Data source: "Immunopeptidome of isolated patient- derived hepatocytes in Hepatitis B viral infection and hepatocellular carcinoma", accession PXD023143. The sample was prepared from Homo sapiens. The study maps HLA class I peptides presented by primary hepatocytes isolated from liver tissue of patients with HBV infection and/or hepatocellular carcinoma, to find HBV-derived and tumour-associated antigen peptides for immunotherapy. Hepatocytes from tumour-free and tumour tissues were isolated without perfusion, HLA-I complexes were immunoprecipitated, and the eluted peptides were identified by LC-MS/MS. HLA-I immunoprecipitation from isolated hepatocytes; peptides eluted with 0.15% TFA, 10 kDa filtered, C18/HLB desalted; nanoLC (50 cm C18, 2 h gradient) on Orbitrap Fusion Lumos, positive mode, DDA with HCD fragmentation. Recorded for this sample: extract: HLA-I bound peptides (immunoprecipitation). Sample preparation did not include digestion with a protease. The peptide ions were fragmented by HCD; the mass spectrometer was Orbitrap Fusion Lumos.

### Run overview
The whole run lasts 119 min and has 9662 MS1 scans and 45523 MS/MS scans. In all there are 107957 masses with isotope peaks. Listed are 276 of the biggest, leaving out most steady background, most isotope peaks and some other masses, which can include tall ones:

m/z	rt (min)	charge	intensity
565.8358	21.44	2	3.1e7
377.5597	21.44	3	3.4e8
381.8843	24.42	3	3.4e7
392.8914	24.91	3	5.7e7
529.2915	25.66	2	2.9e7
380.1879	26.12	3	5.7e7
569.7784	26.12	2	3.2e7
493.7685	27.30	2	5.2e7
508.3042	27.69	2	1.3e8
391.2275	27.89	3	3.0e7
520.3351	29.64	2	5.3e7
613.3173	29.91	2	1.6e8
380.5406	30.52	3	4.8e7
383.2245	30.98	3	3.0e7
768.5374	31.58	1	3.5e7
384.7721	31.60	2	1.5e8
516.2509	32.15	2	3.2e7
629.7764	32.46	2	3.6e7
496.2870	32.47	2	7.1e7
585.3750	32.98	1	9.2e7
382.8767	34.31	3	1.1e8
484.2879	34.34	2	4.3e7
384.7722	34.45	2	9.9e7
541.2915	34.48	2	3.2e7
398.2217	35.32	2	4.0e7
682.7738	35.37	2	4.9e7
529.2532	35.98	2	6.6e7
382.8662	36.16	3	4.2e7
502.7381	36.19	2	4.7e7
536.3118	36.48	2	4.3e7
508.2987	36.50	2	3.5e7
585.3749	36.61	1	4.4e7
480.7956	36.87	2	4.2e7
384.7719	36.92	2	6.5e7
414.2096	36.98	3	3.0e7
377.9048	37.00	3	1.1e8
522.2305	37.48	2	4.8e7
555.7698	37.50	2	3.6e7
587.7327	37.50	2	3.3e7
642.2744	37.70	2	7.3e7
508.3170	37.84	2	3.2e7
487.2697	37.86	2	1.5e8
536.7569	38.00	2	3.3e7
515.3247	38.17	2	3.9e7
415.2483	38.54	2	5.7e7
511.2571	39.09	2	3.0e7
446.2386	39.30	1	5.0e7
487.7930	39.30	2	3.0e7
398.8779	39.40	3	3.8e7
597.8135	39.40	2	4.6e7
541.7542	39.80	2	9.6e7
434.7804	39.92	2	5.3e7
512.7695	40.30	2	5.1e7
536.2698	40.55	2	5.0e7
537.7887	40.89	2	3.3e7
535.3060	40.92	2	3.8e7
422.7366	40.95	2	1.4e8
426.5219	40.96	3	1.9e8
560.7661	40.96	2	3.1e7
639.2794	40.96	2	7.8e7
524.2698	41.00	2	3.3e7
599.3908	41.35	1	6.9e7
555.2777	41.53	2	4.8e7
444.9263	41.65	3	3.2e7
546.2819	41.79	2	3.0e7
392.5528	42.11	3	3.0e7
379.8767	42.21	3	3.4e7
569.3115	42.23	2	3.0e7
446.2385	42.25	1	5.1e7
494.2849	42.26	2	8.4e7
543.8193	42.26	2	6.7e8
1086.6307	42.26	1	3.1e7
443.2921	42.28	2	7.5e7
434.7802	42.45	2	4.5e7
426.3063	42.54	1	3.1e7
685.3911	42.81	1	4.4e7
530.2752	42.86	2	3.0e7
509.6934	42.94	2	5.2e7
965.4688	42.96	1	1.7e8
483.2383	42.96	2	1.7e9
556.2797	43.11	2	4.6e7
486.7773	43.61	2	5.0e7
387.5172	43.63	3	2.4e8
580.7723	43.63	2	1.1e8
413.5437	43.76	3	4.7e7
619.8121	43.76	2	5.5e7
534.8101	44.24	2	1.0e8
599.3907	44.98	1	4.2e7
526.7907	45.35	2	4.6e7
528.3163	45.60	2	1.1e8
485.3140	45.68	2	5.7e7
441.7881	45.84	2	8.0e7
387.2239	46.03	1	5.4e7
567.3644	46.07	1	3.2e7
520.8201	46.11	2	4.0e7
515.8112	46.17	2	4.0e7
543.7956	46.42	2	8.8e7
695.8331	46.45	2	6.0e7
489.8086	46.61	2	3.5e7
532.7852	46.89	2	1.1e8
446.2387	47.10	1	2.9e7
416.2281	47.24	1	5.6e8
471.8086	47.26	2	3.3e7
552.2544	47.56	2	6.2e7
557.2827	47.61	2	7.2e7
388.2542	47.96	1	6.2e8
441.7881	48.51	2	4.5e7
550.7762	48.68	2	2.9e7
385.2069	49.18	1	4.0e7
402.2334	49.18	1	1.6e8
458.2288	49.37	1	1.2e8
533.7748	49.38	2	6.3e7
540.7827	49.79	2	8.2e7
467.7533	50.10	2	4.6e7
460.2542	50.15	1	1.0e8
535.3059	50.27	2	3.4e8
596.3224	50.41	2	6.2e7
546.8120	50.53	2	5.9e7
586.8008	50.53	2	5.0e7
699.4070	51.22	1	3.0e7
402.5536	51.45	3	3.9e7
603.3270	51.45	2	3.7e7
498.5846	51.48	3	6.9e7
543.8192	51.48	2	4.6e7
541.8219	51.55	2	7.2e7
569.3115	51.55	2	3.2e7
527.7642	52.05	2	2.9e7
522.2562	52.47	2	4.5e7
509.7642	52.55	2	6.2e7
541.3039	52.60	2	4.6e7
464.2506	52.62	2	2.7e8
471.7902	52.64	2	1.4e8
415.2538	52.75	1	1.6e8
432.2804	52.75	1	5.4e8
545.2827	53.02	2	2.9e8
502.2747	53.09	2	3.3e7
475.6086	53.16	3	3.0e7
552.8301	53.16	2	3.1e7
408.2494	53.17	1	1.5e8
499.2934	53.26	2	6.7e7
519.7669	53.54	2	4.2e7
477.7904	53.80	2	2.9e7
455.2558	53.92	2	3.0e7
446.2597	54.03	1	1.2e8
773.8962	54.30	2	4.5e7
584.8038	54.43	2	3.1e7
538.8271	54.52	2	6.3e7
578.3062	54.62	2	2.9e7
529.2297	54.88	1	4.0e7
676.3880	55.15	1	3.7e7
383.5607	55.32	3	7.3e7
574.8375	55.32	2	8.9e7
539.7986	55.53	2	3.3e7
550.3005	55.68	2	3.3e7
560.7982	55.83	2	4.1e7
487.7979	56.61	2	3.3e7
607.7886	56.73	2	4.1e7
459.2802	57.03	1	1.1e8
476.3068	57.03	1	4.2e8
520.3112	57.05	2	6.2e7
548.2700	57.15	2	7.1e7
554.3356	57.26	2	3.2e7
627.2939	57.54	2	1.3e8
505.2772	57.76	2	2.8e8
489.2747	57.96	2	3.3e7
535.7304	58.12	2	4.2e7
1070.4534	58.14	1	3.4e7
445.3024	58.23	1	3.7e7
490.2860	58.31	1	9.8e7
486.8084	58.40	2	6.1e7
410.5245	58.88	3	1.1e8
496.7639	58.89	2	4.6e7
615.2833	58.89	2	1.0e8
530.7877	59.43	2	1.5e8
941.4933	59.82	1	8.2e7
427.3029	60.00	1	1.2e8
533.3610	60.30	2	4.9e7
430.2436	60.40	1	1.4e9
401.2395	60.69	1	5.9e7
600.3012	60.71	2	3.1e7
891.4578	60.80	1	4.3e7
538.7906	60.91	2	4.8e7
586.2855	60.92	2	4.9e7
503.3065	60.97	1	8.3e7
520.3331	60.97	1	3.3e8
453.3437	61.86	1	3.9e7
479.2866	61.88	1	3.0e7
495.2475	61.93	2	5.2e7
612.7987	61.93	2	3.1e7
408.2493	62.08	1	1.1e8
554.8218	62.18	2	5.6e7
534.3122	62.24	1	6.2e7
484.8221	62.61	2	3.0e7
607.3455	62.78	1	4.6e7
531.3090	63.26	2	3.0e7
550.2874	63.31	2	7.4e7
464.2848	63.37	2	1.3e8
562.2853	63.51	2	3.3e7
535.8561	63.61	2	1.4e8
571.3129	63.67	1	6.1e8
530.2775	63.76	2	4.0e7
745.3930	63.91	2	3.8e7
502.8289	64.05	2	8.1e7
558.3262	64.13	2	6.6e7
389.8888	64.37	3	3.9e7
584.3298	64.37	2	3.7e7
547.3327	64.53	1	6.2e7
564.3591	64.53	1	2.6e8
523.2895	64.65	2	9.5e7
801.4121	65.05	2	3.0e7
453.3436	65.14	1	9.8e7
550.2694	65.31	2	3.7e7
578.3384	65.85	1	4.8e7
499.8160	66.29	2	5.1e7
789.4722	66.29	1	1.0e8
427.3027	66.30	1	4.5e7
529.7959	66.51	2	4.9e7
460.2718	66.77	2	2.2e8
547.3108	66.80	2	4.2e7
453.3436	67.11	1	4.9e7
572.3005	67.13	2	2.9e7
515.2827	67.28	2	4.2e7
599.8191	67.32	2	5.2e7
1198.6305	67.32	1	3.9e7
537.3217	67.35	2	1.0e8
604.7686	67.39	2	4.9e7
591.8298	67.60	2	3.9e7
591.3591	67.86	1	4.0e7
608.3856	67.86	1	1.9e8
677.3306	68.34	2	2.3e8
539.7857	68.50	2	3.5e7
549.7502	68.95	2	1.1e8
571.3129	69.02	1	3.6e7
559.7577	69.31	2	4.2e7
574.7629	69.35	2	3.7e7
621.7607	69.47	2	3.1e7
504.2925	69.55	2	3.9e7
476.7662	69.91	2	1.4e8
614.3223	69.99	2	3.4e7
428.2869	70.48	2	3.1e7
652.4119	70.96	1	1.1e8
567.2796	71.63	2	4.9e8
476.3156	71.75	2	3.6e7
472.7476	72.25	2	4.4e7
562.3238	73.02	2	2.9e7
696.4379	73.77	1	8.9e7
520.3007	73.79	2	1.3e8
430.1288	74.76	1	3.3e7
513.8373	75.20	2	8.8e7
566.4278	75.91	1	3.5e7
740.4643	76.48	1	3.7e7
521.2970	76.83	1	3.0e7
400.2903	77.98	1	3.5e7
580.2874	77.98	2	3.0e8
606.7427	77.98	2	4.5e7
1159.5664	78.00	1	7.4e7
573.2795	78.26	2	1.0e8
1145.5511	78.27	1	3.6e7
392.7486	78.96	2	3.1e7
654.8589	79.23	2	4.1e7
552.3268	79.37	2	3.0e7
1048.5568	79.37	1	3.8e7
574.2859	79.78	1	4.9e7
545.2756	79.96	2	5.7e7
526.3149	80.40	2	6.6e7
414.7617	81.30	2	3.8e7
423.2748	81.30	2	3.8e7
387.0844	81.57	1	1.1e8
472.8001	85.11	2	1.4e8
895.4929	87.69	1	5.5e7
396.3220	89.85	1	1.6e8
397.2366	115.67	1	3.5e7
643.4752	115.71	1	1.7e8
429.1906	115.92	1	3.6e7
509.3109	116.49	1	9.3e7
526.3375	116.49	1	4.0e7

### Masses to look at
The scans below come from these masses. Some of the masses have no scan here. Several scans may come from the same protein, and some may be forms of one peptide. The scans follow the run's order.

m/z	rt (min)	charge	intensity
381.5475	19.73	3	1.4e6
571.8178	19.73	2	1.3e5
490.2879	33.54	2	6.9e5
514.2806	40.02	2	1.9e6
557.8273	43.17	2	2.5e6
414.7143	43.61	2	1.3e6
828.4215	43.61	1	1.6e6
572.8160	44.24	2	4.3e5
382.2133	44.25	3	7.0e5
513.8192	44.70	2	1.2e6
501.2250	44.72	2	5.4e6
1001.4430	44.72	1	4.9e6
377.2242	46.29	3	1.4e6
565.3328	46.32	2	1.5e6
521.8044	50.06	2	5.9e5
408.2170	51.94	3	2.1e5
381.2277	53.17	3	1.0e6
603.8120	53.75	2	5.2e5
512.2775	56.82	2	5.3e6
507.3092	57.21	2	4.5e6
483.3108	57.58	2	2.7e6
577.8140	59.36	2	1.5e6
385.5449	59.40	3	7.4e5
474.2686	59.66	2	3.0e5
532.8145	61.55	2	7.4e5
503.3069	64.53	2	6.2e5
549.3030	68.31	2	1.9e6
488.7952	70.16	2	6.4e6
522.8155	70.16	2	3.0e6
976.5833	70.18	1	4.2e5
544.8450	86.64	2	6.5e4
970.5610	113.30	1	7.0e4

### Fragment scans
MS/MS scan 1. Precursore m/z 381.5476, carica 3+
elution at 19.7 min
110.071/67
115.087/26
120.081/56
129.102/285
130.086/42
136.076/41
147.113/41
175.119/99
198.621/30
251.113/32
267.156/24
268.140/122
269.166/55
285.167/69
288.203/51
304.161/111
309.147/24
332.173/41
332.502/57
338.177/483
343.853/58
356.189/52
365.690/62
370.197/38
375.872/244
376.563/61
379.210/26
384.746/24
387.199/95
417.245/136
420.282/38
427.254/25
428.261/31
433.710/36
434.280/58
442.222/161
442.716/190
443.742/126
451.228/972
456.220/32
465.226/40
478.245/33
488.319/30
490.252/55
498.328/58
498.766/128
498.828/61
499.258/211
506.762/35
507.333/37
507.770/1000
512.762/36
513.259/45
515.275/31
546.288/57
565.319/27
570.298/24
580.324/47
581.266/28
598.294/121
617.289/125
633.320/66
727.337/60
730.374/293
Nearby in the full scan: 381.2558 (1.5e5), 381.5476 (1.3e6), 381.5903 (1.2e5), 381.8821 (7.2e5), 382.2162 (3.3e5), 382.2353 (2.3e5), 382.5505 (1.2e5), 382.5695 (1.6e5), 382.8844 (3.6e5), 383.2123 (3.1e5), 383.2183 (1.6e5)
Peaks accounted for:
mz,ion
507.770,y8 2+
730.374,y6
375.872,prec-NH3 3+
499.258,y8-NH3 2+
417.245,y3
498.766,y8-H2O 2+
443.742,y7 2+
633.320,y5
365.690,y6 2+
546.288,y4
120.081,b2-H2O 2+
288.203,y2
580.324,b5-NH3
198.621,b3-NH3 2+
Shortlist:
- KQRPSEERI (99%)

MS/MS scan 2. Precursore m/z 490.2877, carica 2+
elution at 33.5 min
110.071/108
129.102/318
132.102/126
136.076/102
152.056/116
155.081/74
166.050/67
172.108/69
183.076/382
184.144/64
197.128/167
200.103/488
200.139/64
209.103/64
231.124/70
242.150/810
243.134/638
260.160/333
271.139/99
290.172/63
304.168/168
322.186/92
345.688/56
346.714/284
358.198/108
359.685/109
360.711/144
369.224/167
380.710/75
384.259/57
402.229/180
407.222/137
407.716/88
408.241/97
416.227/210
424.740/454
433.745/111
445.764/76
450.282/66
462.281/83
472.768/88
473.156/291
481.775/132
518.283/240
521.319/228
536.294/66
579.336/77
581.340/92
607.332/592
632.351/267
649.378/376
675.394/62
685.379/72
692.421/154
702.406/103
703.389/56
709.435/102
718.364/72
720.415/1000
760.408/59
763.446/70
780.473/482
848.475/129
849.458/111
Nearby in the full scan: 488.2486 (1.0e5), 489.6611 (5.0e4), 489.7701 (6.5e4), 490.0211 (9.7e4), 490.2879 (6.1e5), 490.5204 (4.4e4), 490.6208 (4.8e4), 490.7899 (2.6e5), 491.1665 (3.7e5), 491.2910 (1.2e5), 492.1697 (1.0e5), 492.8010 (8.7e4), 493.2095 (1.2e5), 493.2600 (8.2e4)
Peaks accounted for:
mz,ion
720.415,b7
242.150,y2-H2O
243.134,y2-NH3
607.332,b6
200.103,b2
780.473,y7
424.740,b8 2+
183.076,b2-NH3
260.160,y2
518.283,b5-H2O
416.227,b8-NH3 2+
304.168,b6 2+
692.421,a7
360.711,b7 2+
481.775,prec-NH3 2+
848.475,b8
132.102,y1
110.071,Imm-H
702.406,b7-H2O
709.435,y6
271.139,b3
322.186,int. HAI
581.340,y5
579.336,a6
763.446,y7-NH3
172.108,a2
536.294,b5
450.282,int. KHAI
200.139,int. AK
209.103,int. HA
703.389,b7-NH3
Shortlist:
- AQAKHAIQI (99%)

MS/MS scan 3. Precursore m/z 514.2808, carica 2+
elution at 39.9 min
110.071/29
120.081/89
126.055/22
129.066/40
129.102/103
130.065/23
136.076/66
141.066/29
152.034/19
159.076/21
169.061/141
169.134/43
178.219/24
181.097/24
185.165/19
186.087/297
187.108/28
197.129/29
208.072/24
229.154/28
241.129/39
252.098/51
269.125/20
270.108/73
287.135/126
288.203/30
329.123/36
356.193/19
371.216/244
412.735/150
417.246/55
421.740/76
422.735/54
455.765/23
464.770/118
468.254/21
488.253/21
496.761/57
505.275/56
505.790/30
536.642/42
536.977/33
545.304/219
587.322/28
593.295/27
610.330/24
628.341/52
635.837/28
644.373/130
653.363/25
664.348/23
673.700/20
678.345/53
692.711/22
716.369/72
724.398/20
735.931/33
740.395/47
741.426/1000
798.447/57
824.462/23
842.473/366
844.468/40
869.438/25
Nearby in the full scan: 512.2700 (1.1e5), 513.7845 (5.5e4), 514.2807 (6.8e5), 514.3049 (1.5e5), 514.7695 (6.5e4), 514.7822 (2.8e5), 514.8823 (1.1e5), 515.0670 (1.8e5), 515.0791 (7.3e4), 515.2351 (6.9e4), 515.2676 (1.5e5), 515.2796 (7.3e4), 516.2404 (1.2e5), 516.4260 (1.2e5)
Peaks accounted for:
mz,ion
741.426,y6
842.473,y7
186.087,b2
371.216,y6 2+
545.304,y4
412.735,y7-H2O 2+
169.061,b2-NH3
644.373,y5
287.135,b3
421.740,y7 2+
270.108,b3-NH3
505.275,prec-H2O 2+
417.246,y3
169.134,int. PV-CO
288.203,y2
197.129,int. PV
610.330,int. PVQER
824.462,y7-H2O
724.398,y6-NH3
269.125,b3-H2O
Shortlist:
- GQTPVQERL (99%)

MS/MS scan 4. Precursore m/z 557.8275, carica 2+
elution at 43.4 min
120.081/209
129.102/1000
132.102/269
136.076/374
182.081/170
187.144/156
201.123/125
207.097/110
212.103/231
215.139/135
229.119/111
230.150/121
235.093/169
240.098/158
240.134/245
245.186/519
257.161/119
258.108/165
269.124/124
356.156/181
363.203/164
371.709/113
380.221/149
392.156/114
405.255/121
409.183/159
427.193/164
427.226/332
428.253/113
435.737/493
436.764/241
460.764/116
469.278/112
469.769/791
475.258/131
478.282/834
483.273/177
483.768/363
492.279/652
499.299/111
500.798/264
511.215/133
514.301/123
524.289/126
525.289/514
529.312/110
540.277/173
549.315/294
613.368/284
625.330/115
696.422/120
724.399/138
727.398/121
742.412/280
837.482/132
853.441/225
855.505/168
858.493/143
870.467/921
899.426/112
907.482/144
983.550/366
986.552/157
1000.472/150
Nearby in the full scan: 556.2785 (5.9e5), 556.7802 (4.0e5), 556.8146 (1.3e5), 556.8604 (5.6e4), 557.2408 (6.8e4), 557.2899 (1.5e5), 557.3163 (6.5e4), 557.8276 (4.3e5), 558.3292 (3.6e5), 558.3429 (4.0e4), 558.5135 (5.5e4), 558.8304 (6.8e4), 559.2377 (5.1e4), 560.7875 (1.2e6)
Peaks accounted for:
mz,ion
870.467,b7
492.279,b8 2+
245.186,y2
435.737,b7 2+
983.550,b8
483.768,b8-NH3 2+
427.226,b7-NH3 2+
549.315,prec-NH3 2+
613.368,b5
742.412,b6
132.102,y1
240.134,b2-NH3
853.441,b7-NH3
483.273,b8-H2O 2+
258.108,int. EQ
240.098,int. EQ-H2O
986.552,y8
858.493,y7
724.399,b6-H2O
201.123,int. EV-CO
514.301,b4
257.161,b2
371.709,b6 2+
229.119,int. EV
Shortlist:
- KQKEVEQLI (99%)

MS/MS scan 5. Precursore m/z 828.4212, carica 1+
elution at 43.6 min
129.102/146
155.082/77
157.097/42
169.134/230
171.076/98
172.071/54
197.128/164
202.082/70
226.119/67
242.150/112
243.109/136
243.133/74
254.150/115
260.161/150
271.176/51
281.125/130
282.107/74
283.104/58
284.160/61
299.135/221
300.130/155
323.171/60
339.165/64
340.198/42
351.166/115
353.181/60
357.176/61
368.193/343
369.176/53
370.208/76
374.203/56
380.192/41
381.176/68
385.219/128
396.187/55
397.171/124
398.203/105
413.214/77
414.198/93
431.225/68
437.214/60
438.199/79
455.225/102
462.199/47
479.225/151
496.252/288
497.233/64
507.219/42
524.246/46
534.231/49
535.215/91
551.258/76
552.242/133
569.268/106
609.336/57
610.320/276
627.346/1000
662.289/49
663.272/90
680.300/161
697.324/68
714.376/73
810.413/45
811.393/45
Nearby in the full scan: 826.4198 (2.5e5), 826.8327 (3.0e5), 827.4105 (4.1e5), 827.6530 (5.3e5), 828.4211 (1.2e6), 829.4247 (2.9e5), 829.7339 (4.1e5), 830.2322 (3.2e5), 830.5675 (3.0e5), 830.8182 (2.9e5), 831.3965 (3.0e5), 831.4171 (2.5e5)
Peaks accounted for:
mz,ion
627.346,y6
368.193,int. PVGN
496.252,int. PVGNQ
610.320,y6-NH3
169.134,int. PV-CO
299.135,b3
197.128,int. PV
680.300,b7-NH3
300.130,int. GNQ
260.161,y2
129.102,int. VG-CO
243.109,int. NQ
552.242,b6-NH3
254.150,int. PVG
242.150,y2-H2O
569.268,b6
398.203,b4
455.225,b5
414.198,y4-NH3
438.199,b5-NH3
413.214,y4-H2O
370.208,a4
551.258,b6-H2O
714.376,y7
202.082,b2
697.324,b7
381.176,b4-NH3
431.225,y4
284.160,int. SPV
437.214,b5-H2O
374.203,y3
172.071,int. GN
811.393,prec-NH3
810.413,prec-H2O
157.097,int. VG
380.192,b4-H2O
Shortlist:
- NSPVGNQL (99%)

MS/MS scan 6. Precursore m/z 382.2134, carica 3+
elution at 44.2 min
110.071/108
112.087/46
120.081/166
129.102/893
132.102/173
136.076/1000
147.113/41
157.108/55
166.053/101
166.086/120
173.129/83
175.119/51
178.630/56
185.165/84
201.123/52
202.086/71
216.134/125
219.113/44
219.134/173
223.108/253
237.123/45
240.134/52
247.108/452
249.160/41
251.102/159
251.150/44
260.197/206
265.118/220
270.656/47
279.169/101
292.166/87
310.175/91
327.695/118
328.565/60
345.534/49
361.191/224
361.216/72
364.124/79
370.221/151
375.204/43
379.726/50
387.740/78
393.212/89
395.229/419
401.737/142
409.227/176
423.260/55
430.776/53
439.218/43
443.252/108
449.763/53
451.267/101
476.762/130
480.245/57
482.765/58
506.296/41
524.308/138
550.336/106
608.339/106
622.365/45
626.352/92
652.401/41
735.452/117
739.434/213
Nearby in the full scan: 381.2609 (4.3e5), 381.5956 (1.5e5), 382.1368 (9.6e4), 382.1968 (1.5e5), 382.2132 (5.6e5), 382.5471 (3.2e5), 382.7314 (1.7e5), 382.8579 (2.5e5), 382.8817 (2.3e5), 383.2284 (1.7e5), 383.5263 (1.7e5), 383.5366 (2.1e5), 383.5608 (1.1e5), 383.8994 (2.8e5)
Peaks accounted for:
mz,ion
136.076,Imm-Y
265.118,a2
739.434,y6
260.197,y2
132.102,y1
370.221,y6 2+
524.308,y4
393.212,int. KTY
361.216,y6-H2O 2+
480.245,int. SKTY
423.260,y3
375.204,int. KTY-H2O
506.296,y4-H2O
652.401,y5
Shortlist:
- EYISKTYKI (99%)

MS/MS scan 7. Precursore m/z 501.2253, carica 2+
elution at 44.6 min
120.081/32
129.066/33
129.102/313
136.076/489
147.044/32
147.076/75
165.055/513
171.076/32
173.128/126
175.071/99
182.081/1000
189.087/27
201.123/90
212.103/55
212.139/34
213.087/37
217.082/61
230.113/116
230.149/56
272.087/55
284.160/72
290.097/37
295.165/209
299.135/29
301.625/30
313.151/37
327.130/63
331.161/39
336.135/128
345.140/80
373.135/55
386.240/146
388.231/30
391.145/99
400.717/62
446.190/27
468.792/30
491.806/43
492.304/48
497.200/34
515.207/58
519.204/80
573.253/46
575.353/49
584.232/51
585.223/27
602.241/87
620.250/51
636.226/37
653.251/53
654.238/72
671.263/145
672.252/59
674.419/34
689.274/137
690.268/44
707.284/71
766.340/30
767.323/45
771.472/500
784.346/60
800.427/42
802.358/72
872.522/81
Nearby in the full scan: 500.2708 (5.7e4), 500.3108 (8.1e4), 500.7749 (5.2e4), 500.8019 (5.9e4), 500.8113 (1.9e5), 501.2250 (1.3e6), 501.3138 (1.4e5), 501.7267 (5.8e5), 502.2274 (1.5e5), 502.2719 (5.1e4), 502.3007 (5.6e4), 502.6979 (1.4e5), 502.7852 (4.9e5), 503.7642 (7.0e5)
Peaks accounted for:
mz,ion
182.081,y1
136.076,Imm-Y
295.165,y2
689.274,b7-H2O
173.128,int. SL-CO
230.113,int. TQ
391.145,b4
175.071,b2
201.123,int. SL
602.241,b6-H2O
345.140,int. DTQ
519.204,b5
147.076,a2
802.358,b8-H2O
707.284,b7
327.130,int. DTQ-H2O
217.082,int. DT
212.103,int. TQ-H2O
272.087,b3-H2O
373.135,b4-H2O
620.250,b6
331.161,int. TQT
290.097,b3
313.151,int. TQT-H2O
171.076,int. TS-H2O
189.087,int. TS
446.190,int. DTQT
Shortlist:
- SSDTQTSLY (99%)
Looks chimeric with: KTPVSRLSL [z=2] - b2 230.149, y5 575.353, y6 674.419, y7 771.472, y8 872.522

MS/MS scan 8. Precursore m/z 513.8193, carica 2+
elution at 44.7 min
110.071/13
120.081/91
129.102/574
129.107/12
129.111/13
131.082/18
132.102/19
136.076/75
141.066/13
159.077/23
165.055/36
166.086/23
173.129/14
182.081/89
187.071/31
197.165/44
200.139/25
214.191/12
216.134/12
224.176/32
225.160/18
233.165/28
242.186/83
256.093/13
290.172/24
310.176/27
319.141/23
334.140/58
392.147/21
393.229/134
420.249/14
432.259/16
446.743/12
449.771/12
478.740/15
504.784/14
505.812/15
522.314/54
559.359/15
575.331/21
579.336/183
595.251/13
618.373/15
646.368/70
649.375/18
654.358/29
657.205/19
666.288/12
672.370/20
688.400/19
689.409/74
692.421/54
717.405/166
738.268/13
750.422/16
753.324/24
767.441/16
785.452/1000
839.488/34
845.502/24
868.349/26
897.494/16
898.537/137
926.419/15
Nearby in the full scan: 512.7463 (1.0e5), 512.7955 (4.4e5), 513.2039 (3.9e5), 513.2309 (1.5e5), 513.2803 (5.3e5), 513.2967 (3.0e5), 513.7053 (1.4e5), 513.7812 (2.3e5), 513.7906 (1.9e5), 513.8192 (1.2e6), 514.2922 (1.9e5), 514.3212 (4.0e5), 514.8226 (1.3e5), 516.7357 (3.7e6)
Peaks accounted for:
mz,ion
785.452,y7
898.537,y8
393.229,y7 2+
242.186,b2
224.176,b2-H2O
654.358,int. PEASRI
132.102,y1
688.400,y6
225.160,b2-NH3
767.441,y7-H2O
559.359,y5
449.771,y8 2+
214.191,a2
Shortlist:
- KLPEASRIL (55%)
- KLPERVTAL (35%)
More than one peptide fits the precursor and some of the fragments.

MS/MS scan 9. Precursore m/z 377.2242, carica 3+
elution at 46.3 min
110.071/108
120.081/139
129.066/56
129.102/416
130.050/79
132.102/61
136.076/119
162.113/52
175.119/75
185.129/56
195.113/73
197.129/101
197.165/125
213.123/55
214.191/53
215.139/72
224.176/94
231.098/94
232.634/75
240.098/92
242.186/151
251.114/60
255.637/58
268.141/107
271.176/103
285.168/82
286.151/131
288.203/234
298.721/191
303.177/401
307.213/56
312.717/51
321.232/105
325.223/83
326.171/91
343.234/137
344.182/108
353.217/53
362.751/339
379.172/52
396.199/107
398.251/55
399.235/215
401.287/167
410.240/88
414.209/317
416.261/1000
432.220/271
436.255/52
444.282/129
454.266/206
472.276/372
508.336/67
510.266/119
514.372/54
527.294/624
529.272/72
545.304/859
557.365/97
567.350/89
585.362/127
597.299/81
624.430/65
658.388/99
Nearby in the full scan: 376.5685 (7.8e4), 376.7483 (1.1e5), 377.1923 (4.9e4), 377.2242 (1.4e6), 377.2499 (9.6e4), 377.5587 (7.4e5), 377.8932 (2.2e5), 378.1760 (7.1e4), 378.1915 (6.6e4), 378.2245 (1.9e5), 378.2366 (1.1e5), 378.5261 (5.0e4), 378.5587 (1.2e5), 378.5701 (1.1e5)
Peaks accounted for:
mz,ion
416.261,y3
545.304,y4
527.294,y4-H2O
472.276,b4
414.209,int. EQR
288.203,y2
399.235,y3-NH3
454.266,b4-H2O
242.186,b2
343.234,b3
444.282,a4
585.362,b5
344.182,int. LTE
396.199,int. EQR-H2O
271.176,y2-NH3
197.129,int. LT-H2O
658.388,y5
557.365,a5
224.176,b2-H2O
231.098,int. TE
326.171,int. LTE-H2O
567.350,b5-H2O
325.223,b3-H2O
285.168,int. QR
215.139,int. LT
132.102,y1
398.251,y3-H2O
214.191,a2
Shortlist:
- KLTELEQRI (99%)

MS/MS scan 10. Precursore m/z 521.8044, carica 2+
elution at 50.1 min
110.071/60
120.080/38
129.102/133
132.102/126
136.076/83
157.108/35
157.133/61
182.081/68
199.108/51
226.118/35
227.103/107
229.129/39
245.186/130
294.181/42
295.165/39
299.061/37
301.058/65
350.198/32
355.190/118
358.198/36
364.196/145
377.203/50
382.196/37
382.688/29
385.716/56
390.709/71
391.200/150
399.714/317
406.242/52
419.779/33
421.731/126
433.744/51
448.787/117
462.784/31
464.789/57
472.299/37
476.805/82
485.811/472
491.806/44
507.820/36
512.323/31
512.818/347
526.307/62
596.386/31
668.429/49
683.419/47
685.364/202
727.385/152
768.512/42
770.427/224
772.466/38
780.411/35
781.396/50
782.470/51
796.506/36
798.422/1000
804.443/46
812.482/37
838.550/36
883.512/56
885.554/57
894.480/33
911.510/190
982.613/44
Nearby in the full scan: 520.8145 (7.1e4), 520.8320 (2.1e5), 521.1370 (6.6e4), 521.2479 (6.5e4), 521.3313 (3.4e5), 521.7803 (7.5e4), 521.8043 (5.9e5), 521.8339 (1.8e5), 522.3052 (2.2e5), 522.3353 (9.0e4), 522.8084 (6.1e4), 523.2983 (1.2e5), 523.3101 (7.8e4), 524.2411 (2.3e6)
Peaks accounted for:
mz,ion
798.422,b7
399.714,b7 2+
770.427,a7
911.510,b8
727.385,b6
391.200,b7-NH3 2+
364.196,b6 2+
245.186,y2
132.102,y1
355.190,b6-H2O 2+
390.709,b7-H2O 2+
526.307,b4
883.512,a8
781.396,b7-NH3
780.411,b7-H2O
894.480,b8-NH3
Shortlist:
- QRLQSNALL (90%)

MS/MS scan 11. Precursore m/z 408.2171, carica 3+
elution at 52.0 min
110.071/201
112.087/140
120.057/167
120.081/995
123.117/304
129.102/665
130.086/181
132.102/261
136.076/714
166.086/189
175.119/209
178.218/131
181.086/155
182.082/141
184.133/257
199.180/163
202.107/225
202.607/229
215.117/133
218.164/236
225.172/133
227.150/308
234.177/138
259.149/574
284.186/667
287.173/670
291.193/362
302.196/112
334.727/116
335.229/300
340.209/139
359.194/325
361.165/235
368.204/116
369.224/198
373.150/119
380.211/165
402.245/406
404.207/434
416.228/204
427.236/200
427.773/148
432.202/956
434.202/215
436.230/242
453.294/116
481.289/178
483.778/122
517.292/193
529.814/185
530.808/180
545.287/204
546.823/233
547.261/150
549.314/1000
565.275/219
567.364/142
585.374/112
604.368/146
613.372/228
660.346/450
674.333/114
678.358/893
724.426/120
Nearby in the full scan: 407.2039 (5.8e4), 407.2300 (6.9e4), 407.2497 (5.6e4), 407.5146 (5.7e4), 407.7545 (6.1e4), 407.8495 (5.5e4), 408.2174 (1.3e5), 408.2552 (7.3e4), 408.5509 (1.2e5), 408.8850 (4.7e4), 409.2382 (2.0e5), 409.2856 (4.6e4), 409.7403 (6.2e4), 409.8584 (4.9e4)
Peaks accounted for:
mz,ion
549.314,y4
120.081,Imm-F
432.202,b4
678.358,y5
660.346,y5-H2O
404.207,a4
402.245,y3
132.102,y1
361.165,b3
545.287,b5
517.292,a5
481.289,b5-CH4SO
181.086,b3 2+
547.261,int. EFNR
112.087,Imm-R-NH3
368.204,b4-CH4SO
674.333,b6
Shortlist:
- GRM[Oxidation]ALEFNRL (99%)

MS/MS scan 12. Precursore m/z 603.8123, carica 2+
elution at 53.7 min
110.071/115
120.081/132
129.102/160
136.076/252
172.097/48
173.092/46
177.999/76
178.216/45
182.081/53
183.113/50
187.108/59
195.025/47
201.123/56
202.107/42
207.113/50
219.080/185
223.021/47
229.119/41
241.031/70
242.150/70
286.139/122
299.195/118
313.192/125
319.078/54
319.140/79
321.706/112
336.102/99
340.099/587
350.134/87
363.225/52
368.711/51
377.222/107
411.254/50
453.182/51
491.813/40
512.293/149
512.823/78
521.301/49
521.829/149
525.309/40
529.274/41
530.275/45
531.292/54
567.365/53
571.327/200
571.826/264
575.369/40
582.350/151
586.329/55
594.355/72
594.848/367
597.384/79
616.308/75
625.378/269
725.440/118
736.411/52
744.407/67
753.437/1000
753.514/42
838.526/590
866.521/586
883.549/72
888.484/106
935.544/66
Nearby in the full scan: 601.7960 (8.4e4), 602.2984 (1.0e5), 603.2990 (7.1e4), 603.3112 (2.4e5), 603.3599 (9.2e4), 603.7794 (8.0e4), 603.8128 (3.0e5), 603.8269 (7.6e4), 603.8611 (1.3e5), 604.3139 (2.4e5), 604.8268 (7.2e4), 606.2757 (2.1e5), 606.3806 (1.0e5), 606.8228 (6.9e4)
Peaks accounted for:
mz,ion
136.076,Imm-Y
120.081,Imm-F
110.071,Imm-H
888.484,b8
350.134,b3
319.140,y2
616.308,y5
744.407,y6
182.081,y1
207.113,a2
530.275,y9 2+
529.274,y4
Shortlist:
- FSDLKSPLHY (90%)

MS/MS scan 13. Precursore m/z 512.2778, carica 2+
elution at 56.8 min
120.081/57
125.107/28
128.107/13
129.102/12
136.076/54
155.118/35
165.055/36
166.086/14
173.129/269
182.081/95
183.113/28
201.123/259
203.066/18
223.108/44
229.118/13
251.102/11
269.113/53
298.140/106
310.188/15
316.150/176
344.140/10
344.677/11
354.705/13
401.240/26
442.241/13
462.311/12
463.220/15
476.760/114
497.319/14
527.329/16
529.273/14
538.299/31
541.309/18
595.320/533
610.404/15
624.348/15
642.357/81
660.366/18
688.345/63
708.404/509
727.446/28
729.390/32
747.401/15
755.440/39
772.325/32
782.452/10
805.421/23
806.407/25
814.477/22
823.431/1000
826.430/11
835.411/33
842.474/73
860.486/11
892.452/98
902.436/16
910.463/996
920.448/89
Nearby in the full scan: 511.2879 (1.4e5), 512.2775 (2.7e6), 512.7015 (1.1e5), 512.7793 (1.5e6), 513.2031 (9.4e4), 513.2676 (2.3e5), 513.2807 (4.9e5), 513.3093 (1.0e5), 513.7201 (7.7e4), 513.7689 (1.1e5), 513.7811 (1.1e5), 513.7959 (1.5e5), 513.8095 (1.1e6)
Peaks accounted for:
mz,ion
823.431,y7
910.463,y8
595.320,y5
708.404,y6
173.129,a2
201.123,b2
316.150,b3
298.140,b3-H2O
892.452,y8-H2O
182.081,y1
642.357,b6
842.474,b8
136.076,Imm-Y
269.113,y2
755.440,b7
538.299,y4
727.446,a7
183.113,b2-H2O
806.407,y7-NH3
805.421,y7-H2O
814.477,a8
203.066,int. SD
624.348,b6-H2O
442.241,int. DLGR
354.705,y6 2+
229.118,int. DL
251.102,y2-H2O
Shortlist:
- LSDLGRLSY (99%)

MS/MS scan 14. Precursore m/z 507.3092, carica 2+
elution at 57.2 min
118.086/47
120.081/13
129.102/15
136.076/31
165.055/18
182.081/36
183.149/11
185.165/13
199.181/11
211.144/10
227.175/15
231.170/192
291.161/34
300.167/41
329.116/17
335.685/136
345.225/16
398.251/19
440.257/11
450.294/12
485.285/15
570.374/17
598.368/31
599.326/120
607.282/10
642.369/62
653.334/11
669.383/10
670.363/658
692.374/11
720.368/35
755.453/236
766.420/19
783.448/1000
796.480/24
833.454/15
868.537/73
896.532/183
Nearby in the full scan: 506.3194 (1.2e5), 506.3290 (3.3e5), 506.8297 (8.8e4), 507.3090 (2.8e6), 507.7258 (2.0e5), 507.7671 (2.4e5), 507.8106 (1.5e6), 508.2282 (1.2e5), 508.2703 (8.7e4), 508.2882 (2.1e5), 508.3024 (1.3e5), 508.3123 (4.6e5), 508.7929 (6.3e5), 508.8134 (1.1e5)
Peaks accounted for:
mz,ion
783.448,b7
670.363,b6
755.453,a7
231.170,y2
896.532,b8
335.685,b6 2+
599.326,b5
868.537,a8
642.369,a6
118.086,y1
300.167,b5 2+
291.161,b5-H2O 2+
766.420,b7-NH3
398.251,b3
485.285,b4
227.175,int. LL
199.181,int. LL-CO
653.334,b6-NH3
440.257,b8-NH3 2+
Shortlist:
- RLQSNALLV (99%)

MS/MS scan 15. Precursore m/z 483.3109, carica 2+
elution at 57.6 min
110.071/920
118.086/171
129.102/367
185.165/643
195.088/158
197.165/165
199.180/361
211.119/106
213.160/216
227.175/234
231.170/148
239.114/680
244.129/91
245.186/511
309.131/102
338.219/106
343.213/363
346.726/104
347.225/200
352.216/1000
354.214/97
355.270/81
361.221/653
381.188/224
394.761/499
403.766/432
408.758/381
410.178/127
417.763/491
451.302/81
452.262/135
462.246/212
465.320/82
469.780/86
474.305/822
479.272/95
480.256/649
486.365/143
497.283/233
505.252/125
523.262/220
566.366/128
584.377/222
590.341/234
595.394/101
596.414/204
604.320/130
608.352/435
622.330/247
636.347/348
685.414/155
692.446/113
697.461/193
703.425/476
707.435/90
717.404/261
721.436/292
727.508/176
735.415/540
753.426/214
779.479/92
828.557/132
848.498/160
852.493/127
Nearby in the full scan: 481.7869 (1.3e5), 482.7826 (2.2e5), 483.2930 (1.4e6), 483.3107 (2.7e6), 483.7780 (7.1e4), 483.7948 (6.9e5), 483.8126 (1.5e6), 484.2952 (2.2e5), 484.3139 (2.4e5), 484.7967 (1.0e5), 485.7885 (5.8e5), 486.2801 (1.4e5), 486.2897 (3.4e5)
Peaks accounted for:
mz,ion
352.216,b7-H2O 2+
110.071,Imm-H
474.305,prec-H2O 2+
239.114,b2
361.221,b7 2+
480.256,b5
245.186,y2
417.763,b8 2+
703.425,b7-H2O
608.352,b6
408.758,b8-H2O 2+
721.436,b7
227.175,y2-H2O
590.341,b6-H2O
381.188,b4
462.246,b5-H2O
727.508,y7
486.365,y4
452.262,a5
828.557,y8
211.119,a2
244.129,int. TAA
355.270,int. KLL
Shortlist:
- HTAAVKLLL (99%)

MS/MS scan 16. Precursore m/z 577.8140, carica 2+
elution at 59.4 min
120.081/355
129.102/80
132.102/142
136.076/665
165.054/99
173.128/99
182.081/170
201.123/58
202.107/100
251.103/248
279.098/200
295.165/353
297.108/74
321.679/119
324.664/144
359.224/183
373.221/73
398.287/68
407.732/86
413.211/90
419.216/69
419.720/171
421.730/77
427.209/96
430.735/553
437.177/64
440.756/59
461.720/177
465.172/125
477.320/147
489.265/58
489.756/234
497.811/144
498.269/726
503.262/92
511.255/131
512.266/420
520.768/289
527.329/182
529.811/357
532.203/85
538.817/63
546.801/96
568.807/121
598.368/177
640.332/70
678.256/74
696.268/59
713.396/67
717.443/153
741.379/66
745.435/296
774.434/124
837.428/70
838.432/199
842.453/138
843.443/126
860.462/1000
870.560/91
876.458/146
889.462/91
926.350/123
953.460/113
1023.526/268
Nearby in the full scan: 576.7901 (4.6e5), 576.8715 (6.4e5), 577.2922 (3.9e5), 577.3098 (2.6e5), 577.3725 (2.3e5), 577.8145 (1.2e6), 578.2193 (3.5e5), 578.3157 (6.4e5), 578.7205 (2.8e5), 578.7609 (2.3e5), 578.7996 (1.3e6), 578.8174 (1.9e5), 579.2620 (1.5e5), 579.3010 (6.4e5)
Peaks accounted for:
mz,ion
860.462,b7
136.076,Imm-Y
430.735,b7 2+
512.266,b8 2+
120.081,Imm-F
295.165,y2
745.435,b6
1023.526,b8
251.103,int. DY-CO
279.098,int. DY
527.329,b4
598.368,b5
717.443,a6
132.102,y1
842.453,b7-H2O
843.443,b7-NH3
568.807,prec-H2O 2+
503.262,b8-H2O 2+
421.730,b7-H2O 2+
373.221,b6 2+
398.287,b3
Shortlist:
- RLKEAFDYI (99%)

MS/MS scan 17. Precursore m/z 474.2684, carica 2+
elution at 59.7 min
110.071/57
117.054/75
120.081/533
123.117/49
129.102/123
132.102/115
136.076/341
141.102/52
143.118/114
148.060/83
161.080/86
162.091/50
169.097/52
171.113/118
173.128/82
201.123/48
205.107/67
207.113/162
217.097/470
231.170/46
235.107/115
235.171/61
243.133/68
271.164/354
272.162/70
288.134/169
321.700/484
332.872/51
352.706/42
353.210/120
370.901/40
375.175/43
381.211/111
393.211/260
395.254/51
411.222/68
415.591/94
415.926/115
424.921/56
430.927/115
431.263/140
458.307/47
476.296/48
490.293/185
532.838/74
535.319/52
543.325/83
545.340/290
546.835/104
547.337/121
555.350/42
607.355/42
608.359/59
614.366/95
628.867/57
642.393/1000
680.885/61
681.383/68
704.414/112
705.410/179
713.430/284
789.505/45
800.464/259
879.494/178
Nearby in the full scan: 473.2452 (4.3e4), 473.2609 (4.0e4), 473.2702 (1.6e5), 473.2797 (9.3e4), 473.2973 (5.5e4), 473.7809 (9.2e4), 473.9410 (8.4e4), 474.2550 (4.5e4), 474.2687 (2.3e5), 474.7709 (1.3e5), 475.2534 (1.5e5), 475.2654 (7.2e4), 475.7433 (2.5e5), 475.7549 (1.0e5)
Peaks accounted for:
mz,ion
642.393,y6
120.081,Imm-F
321.700,y6 2+
217.097,b2-H2O
545.340,y5
713.430,y7
800.464,y8
288.134,b3-H2O
207.113,a2
235.107,b2
272.162,int. SAL
141.102,int. AP-CO
169.097,int. AP
458.307,y4
Shortlist:
- FSAPSALRV (99%)

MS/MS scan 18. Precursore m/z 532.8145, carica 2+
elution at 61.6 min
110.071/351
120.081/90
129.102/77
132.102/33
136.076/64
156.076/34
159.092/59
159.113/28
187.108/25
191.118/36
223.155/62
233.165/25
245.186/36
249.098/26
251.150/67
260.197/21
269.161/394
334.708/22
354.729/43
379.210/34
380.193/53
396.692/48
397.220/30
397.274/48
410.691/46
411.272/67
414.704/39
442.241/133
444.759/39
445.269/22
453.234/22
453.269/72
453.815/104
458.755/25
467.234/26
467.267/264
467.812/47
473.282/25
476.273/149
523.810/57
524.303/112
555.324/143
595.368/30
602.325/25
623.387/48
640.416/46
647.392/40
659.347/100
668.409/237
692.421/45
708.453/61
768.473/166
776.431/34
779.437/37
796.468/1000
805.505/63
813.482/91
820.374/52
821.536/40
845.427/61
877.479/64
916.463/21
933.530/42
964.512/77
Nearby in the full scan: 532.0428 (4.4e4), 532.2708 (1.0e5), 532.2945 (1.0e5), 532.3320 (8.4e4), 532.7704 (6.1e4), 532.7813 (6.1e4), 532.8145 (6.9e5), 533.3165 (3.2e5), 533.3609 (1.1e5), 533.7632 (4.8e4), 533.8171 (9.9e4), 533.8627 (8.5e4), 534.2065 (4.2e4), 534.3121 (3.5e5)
Peaks accounted for:
mz,ion
796.468,b7
269.161,y2
110.071,Imm-H
467.267,b8 2+
668.409,b6
768.473,a7
555.324,b5
442.241,b4
524.303,prec-NH3 2+
251.150,y2-H2O
523.810,prec-H2O 2+
380.193,y3-NH3
623.387,y5
640.416,a6
933.530,b8
779.437,b7-NH3
379.210,y3-H2O
132.102,y1
397.220,y3
458.755,b8-NH3 2+
334.708,b6 2+
Shortlist:
- RVADLLQHI (99%)

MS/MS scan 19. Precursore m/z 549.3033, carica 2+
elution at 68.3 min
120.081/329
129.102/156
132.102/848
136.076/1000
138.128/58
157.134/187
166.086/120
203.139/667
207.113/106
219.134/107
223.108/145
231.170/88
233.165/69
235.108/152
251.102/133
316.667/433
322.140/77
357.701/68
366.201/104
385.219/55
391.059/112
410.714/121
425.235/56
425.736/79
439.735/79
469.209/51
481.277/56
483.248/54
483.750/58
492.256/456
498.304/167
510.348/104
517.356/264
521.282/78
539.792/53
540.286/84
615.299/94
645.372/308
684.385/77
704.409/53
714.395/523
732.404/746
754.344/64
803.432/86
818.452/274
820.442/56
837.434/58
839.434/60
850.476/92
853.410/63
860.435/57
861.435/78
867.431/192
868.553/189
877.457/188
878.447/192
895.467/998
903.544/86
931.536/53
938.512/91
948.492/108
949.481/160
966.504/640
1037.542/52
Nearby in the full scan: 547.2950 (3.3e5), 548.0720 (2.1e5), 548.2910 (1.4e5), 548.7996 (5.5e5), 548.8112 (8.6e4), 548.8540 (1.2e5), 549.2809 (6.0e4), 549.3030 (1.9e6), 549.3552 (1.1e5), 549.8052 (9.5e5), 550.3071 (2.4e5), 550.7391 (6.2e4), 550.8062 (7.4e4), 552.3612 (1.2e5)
Peaks accounted for:
mz,ion
136.076,Imm-Y
895.467,b7
132.102,y1
732.404,b6
203.139,y2
966.504,b8
714.395,b6-H2O
120.081,Imm-F
645.372,b5
878.447,b7-NH3
877.457,b7-H2O
498.304,b4
949.481,b8-NH3
235.108,int. FS
223.108,int. SY-CO
251.102,int. SY
948.492,b8-H2O
207.113,int. FS-CO
366.201,y3
938.512,a8
322.140,int. SYA
357.701,b6-H2O 2+
481.277,b4-NH3
385.219,b3
704.409,a6
469.209,int. FSYA
Shortlist:
- KQQLFSYAI (99%)

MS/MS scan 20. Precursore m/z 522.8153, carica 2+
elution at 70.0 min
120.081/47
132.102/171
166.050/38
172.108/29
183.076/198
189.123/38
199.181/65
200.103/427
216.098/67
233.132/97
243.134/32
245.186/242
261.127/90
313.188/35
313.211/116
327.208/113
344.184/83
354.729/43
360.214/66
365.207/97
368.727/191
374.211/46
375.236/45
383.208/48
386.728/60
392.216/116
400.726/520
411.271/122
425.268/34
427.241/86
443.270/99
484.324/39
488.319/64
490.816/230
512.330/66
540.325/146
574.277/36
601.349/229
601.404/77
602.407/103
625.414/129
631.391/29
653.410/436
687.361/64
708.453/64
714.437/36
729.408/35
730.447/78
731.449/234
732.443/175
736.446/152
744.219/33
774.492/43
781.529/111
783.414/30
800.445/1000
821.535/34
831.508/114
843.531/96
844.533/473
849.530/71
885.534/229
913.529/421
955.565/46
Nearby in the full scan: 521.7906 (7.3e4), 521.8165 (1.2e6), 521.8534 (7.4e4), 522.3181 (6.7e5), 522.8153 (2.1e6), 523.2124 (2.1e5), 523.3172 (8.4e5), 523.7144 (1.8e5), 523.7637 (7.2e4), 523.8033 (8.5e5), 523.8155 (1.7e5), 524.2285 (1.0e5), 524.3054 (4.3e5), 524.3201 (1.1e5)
Peaks accounted for:
mz,ion
800.445,b7
400.726,b7 2+
653.410,b6
200.103,b2
913.529,b8
245.186,y2
490.816,prec-CH4SO 2+
885.534,a8
183.076,b2-NH3
132.102,y1
736.446,b7-CH4SO
540.325,b5
625.414,a6
327.208,b6 2+
781.529,y7-CH4SO
233.132,int. IM[Oxidation]-CO
261.127,int. IM[Oxidation]
427.241,b4
849.530,b8-CH4SO
512.330,a5
374.211,y3-H2O
774.492,y6
783.414,b7-NH3
172.108,a2
Shortlist:
- AQARIIM[Oxidation]LI (99%)
Looks chimeric with: AQLELISRL [z=2] - b3 313.188, y3 375.236, y4 488.319, y5 601.404, y6 730.447, y7 843.531

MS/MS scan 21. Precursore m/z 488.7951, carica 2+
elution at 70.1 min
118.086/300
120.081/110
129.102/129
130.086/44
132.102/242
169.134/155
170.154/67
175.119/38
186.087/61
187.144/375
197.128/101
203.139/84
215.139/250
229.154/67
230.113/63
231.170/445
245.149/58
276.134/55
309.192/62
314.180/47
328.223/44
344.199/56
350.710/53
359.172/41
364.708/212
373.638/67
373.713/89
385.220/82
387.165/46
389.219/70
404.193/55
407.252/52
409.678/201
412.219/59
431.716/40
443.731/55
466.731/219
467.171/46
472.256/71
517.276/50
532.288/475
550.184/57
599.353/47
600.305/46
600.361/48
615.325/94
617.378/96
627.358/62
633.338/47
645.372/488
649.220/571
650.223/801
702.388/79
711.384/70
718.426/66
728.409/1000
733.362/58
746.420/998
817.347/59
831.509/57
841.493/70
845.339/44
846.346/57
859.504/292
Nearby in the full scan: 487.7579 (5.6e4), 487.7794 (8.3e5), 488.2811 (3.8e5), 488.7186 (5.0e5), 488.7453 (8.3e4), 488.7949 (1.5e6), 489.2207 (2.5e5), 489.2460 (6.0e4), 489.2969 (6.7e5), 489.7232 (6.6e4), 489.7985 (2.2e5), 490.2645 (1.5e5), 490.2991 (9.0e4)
Peaks accounted for:
mz,ion
728.409,b7-H2O
746.420,b7
645.372,b6
532.288,b5
231.170,y2
187.144,int. IT-CO
118.086,y1
859.504,b8
215.139,int. IT
364.708,b7-H2O 2+
120.081,Imm-F
197.128,int. IT-H2O
617.378,a6
373.713,b7 2+
385.220,b4
389.219,int. GAFI
841.493,b8-H2O
718.426,a7
627.358,b6-H2O
186.087,int. QG
831.509,a8
404.193,int. QGAF
276.134,int. GAF
314.180,b3
328.223,int. ITL
Shortlist:
- KQGAFITLV (99%)

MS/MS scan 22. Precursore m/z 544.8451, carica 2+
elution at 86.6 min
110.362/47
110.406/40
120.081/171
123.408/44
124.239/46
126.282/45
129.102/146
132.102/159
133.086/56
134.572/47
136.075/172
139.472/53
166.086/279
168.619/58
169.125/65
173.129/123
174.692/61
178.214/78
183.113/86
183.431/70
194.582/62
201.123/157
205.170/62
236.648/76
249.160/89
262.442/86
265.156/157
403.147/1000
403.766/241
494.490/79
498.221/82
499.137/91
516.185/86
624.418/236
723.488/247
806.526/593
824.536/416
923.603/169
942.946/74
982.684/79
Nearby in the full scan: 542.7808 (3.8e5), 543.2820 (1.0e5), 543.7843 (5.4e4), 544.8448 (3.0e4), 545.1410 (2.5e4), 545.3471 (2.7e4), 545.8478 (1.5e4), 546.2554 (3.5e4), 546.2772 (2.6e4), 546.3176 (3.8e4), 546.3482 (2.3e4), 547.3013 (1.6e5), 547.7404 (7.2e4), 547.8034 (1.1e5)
Peaks accounted for:
mz,ion
806.526,b7-H2O
824.536,b7
166.086,y1
723.488,b6
403.766,b7-H2O 2+
624.418,b5
120.081,Imm-F
923.603,b8
201.123,int. VT
265.156,y2
173.129,int. VT-CO
183.113,int. VT-H2O
Shortlist:
- QRLLLVTVF (98%)

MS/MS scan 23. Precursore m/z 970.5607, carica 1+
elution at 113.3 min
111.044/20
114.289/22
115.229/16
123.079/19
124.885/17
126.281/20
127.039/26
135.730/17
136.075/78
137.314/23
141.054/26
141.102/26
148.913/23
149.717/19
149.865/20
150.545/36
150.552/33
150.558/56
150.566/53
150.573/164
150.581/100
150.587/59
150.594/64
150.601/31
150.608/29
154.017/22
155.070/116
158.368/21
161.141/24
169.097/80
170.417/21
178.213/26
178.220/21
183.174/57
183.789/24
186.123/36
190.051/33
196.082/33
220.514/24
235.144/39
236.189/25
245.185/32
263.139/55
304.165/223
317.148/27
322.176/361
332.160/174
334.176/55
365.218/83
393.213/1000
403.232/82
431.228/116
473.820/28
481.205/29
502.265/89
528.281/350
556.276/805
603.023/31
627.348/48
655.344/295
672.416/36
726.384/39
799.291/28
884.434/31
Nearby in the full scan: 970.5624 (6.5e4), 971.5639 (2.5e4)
Peaks accounted for:
mz,ion
393.213,b4
556.276,b5
322.176,b3
528.281,a5
655.344,b6
332.160,int. PAY
431.228,int. PAYV
502.265,int. PAYVA
365.218,a4
169.097,int. PA
136.075,Imm-Y
263.139,int. YV
334.176,int. AYV
627.348,a6
235.144,int. YV-CO
726.384,b7
245.185,y2
141.102,int. PA-CO
Shortlist:
- [Gln->pyro-Glu]-QLPAYVAIL (98%)

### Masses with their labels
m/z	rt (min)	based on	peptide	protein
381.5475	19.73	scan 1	KQRPSEERI	KAT6A (or a close relative)
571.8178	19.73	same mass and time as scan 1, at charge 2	KQRPSEERI	KAT6A (or a close relative)
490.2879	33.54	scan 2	AQAKHAIQI	HERC1
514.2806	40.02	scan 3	GQTPVQERL	VNN1
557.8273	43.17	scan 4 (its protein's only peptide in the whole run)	KQKEVEQLI	PSMA4 (rests on one peptide)
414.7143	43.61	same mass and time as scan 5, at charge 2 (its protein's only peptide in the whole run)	NSPVGNQL	RANBP9 (rests on one peptide)
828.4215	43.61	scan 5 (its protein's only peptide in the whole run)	NSPVGNQL	RANBP9 (rests on one peptide)
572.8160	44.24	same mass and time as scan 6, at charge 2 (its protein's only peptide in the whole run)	EYISKTYKI	GNL2 (rests on one peptide)
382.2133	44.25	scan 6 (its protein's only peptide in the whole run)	EYISKTYKI	GNL2 (rests on one peptide)
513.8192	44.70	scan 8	KLPEASRIL (uncertain)	-
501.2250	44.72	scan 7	SSDTQTSLY	HMGCS2
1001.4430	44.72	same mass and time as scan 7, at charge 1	SSDTQTSLY	HMGCS2
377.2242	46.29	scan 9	KLTELEQRI	ANKRD17
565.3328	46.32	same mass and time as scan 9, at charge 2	KLTELEQRI	ANKRD17
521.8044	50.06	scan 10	QRLQSNALL	SNX10
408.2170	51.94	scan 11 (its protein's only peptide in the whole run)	GRM[Oxidation]ALEFNRL	TNIP1 (rests on one peptide)
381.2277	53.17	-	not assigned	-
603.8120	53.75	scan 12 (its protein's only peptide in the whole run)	FSDLKSPLHY	ST3GAL6 (rests on one peptide)
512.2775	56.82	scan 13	LSDLGRLSY	KAT6A (or a close relative)
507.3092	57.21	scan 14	RLQSNALLV	SNX10
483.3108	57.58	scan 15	HTAAVKLLL	ANKRD17
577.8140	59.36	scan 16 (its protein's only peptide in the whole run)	RLKEAFDYI	DUSP5 (rests on one peptide)
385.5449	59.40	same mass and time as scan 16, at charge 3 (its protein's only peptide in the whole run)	RLKEAFDYI	DUSP5 (rests on one peptide)
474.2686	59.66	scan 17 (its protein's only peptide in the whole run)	FSAPSALRV	PPP2R3C (rests on one peptide)
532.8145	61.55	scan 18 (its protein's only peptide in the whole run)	RVADLLQHI	PTPRK (or a close relative) (rests on one peptide)
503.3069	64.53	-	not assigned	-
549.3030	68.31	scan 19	KQQLFSYAI	ATP5MC1 (or a close relative)
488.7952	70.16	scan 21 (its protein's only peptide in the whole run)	KQGAFITLV	KDSR (rests on one peptide)
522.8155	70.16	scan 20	AQARIIM[Oxidation]LI	VNN1
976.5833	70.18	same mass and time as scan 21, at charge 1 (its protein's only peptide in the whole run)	KQGAFITLV	KDSR (rests on one peptide)
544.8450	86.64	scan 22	QRLLLVTVF	HERC1
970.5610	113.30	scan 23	[Gln->pyro-Glu]-QLPAYVAIL	VNN1

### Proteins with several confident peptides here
- Scans 1 and 13: 2 peptides of Histone acetyltransferase KAT6A (KAT6A, Q92794). These scans cover residues 24-32 and 683-691 of its 2004 residues. Each could also come from a close relative.
- Scans 2 and 22: 2 peptides of Probable E3 ubiquitin-protein ligase HERC1 (HERC1, Q15751). These scans cover residues 1751-1759 and 1998-2006 of its 4861 residues.
- Scans 3, 20 and 23: 3 peptides of Pantetheinase (VNN1, O95497). These scans cover residues 4-12, 116-124 and 494-502 of its 513 residues.
- Scans 9 and 15: 2 peptides of Ankyrin repeat domain-containing protein 17 (ANKRD17, O75179). These scans cover residues 814-822 and 1230-1238 of its 2603 residues.
- Scans 10 and 14: 2 peptides of Sorting nexin-10 (SNX10, Q9Y5X0). These scans cover residues 62-71 of its 201 residues.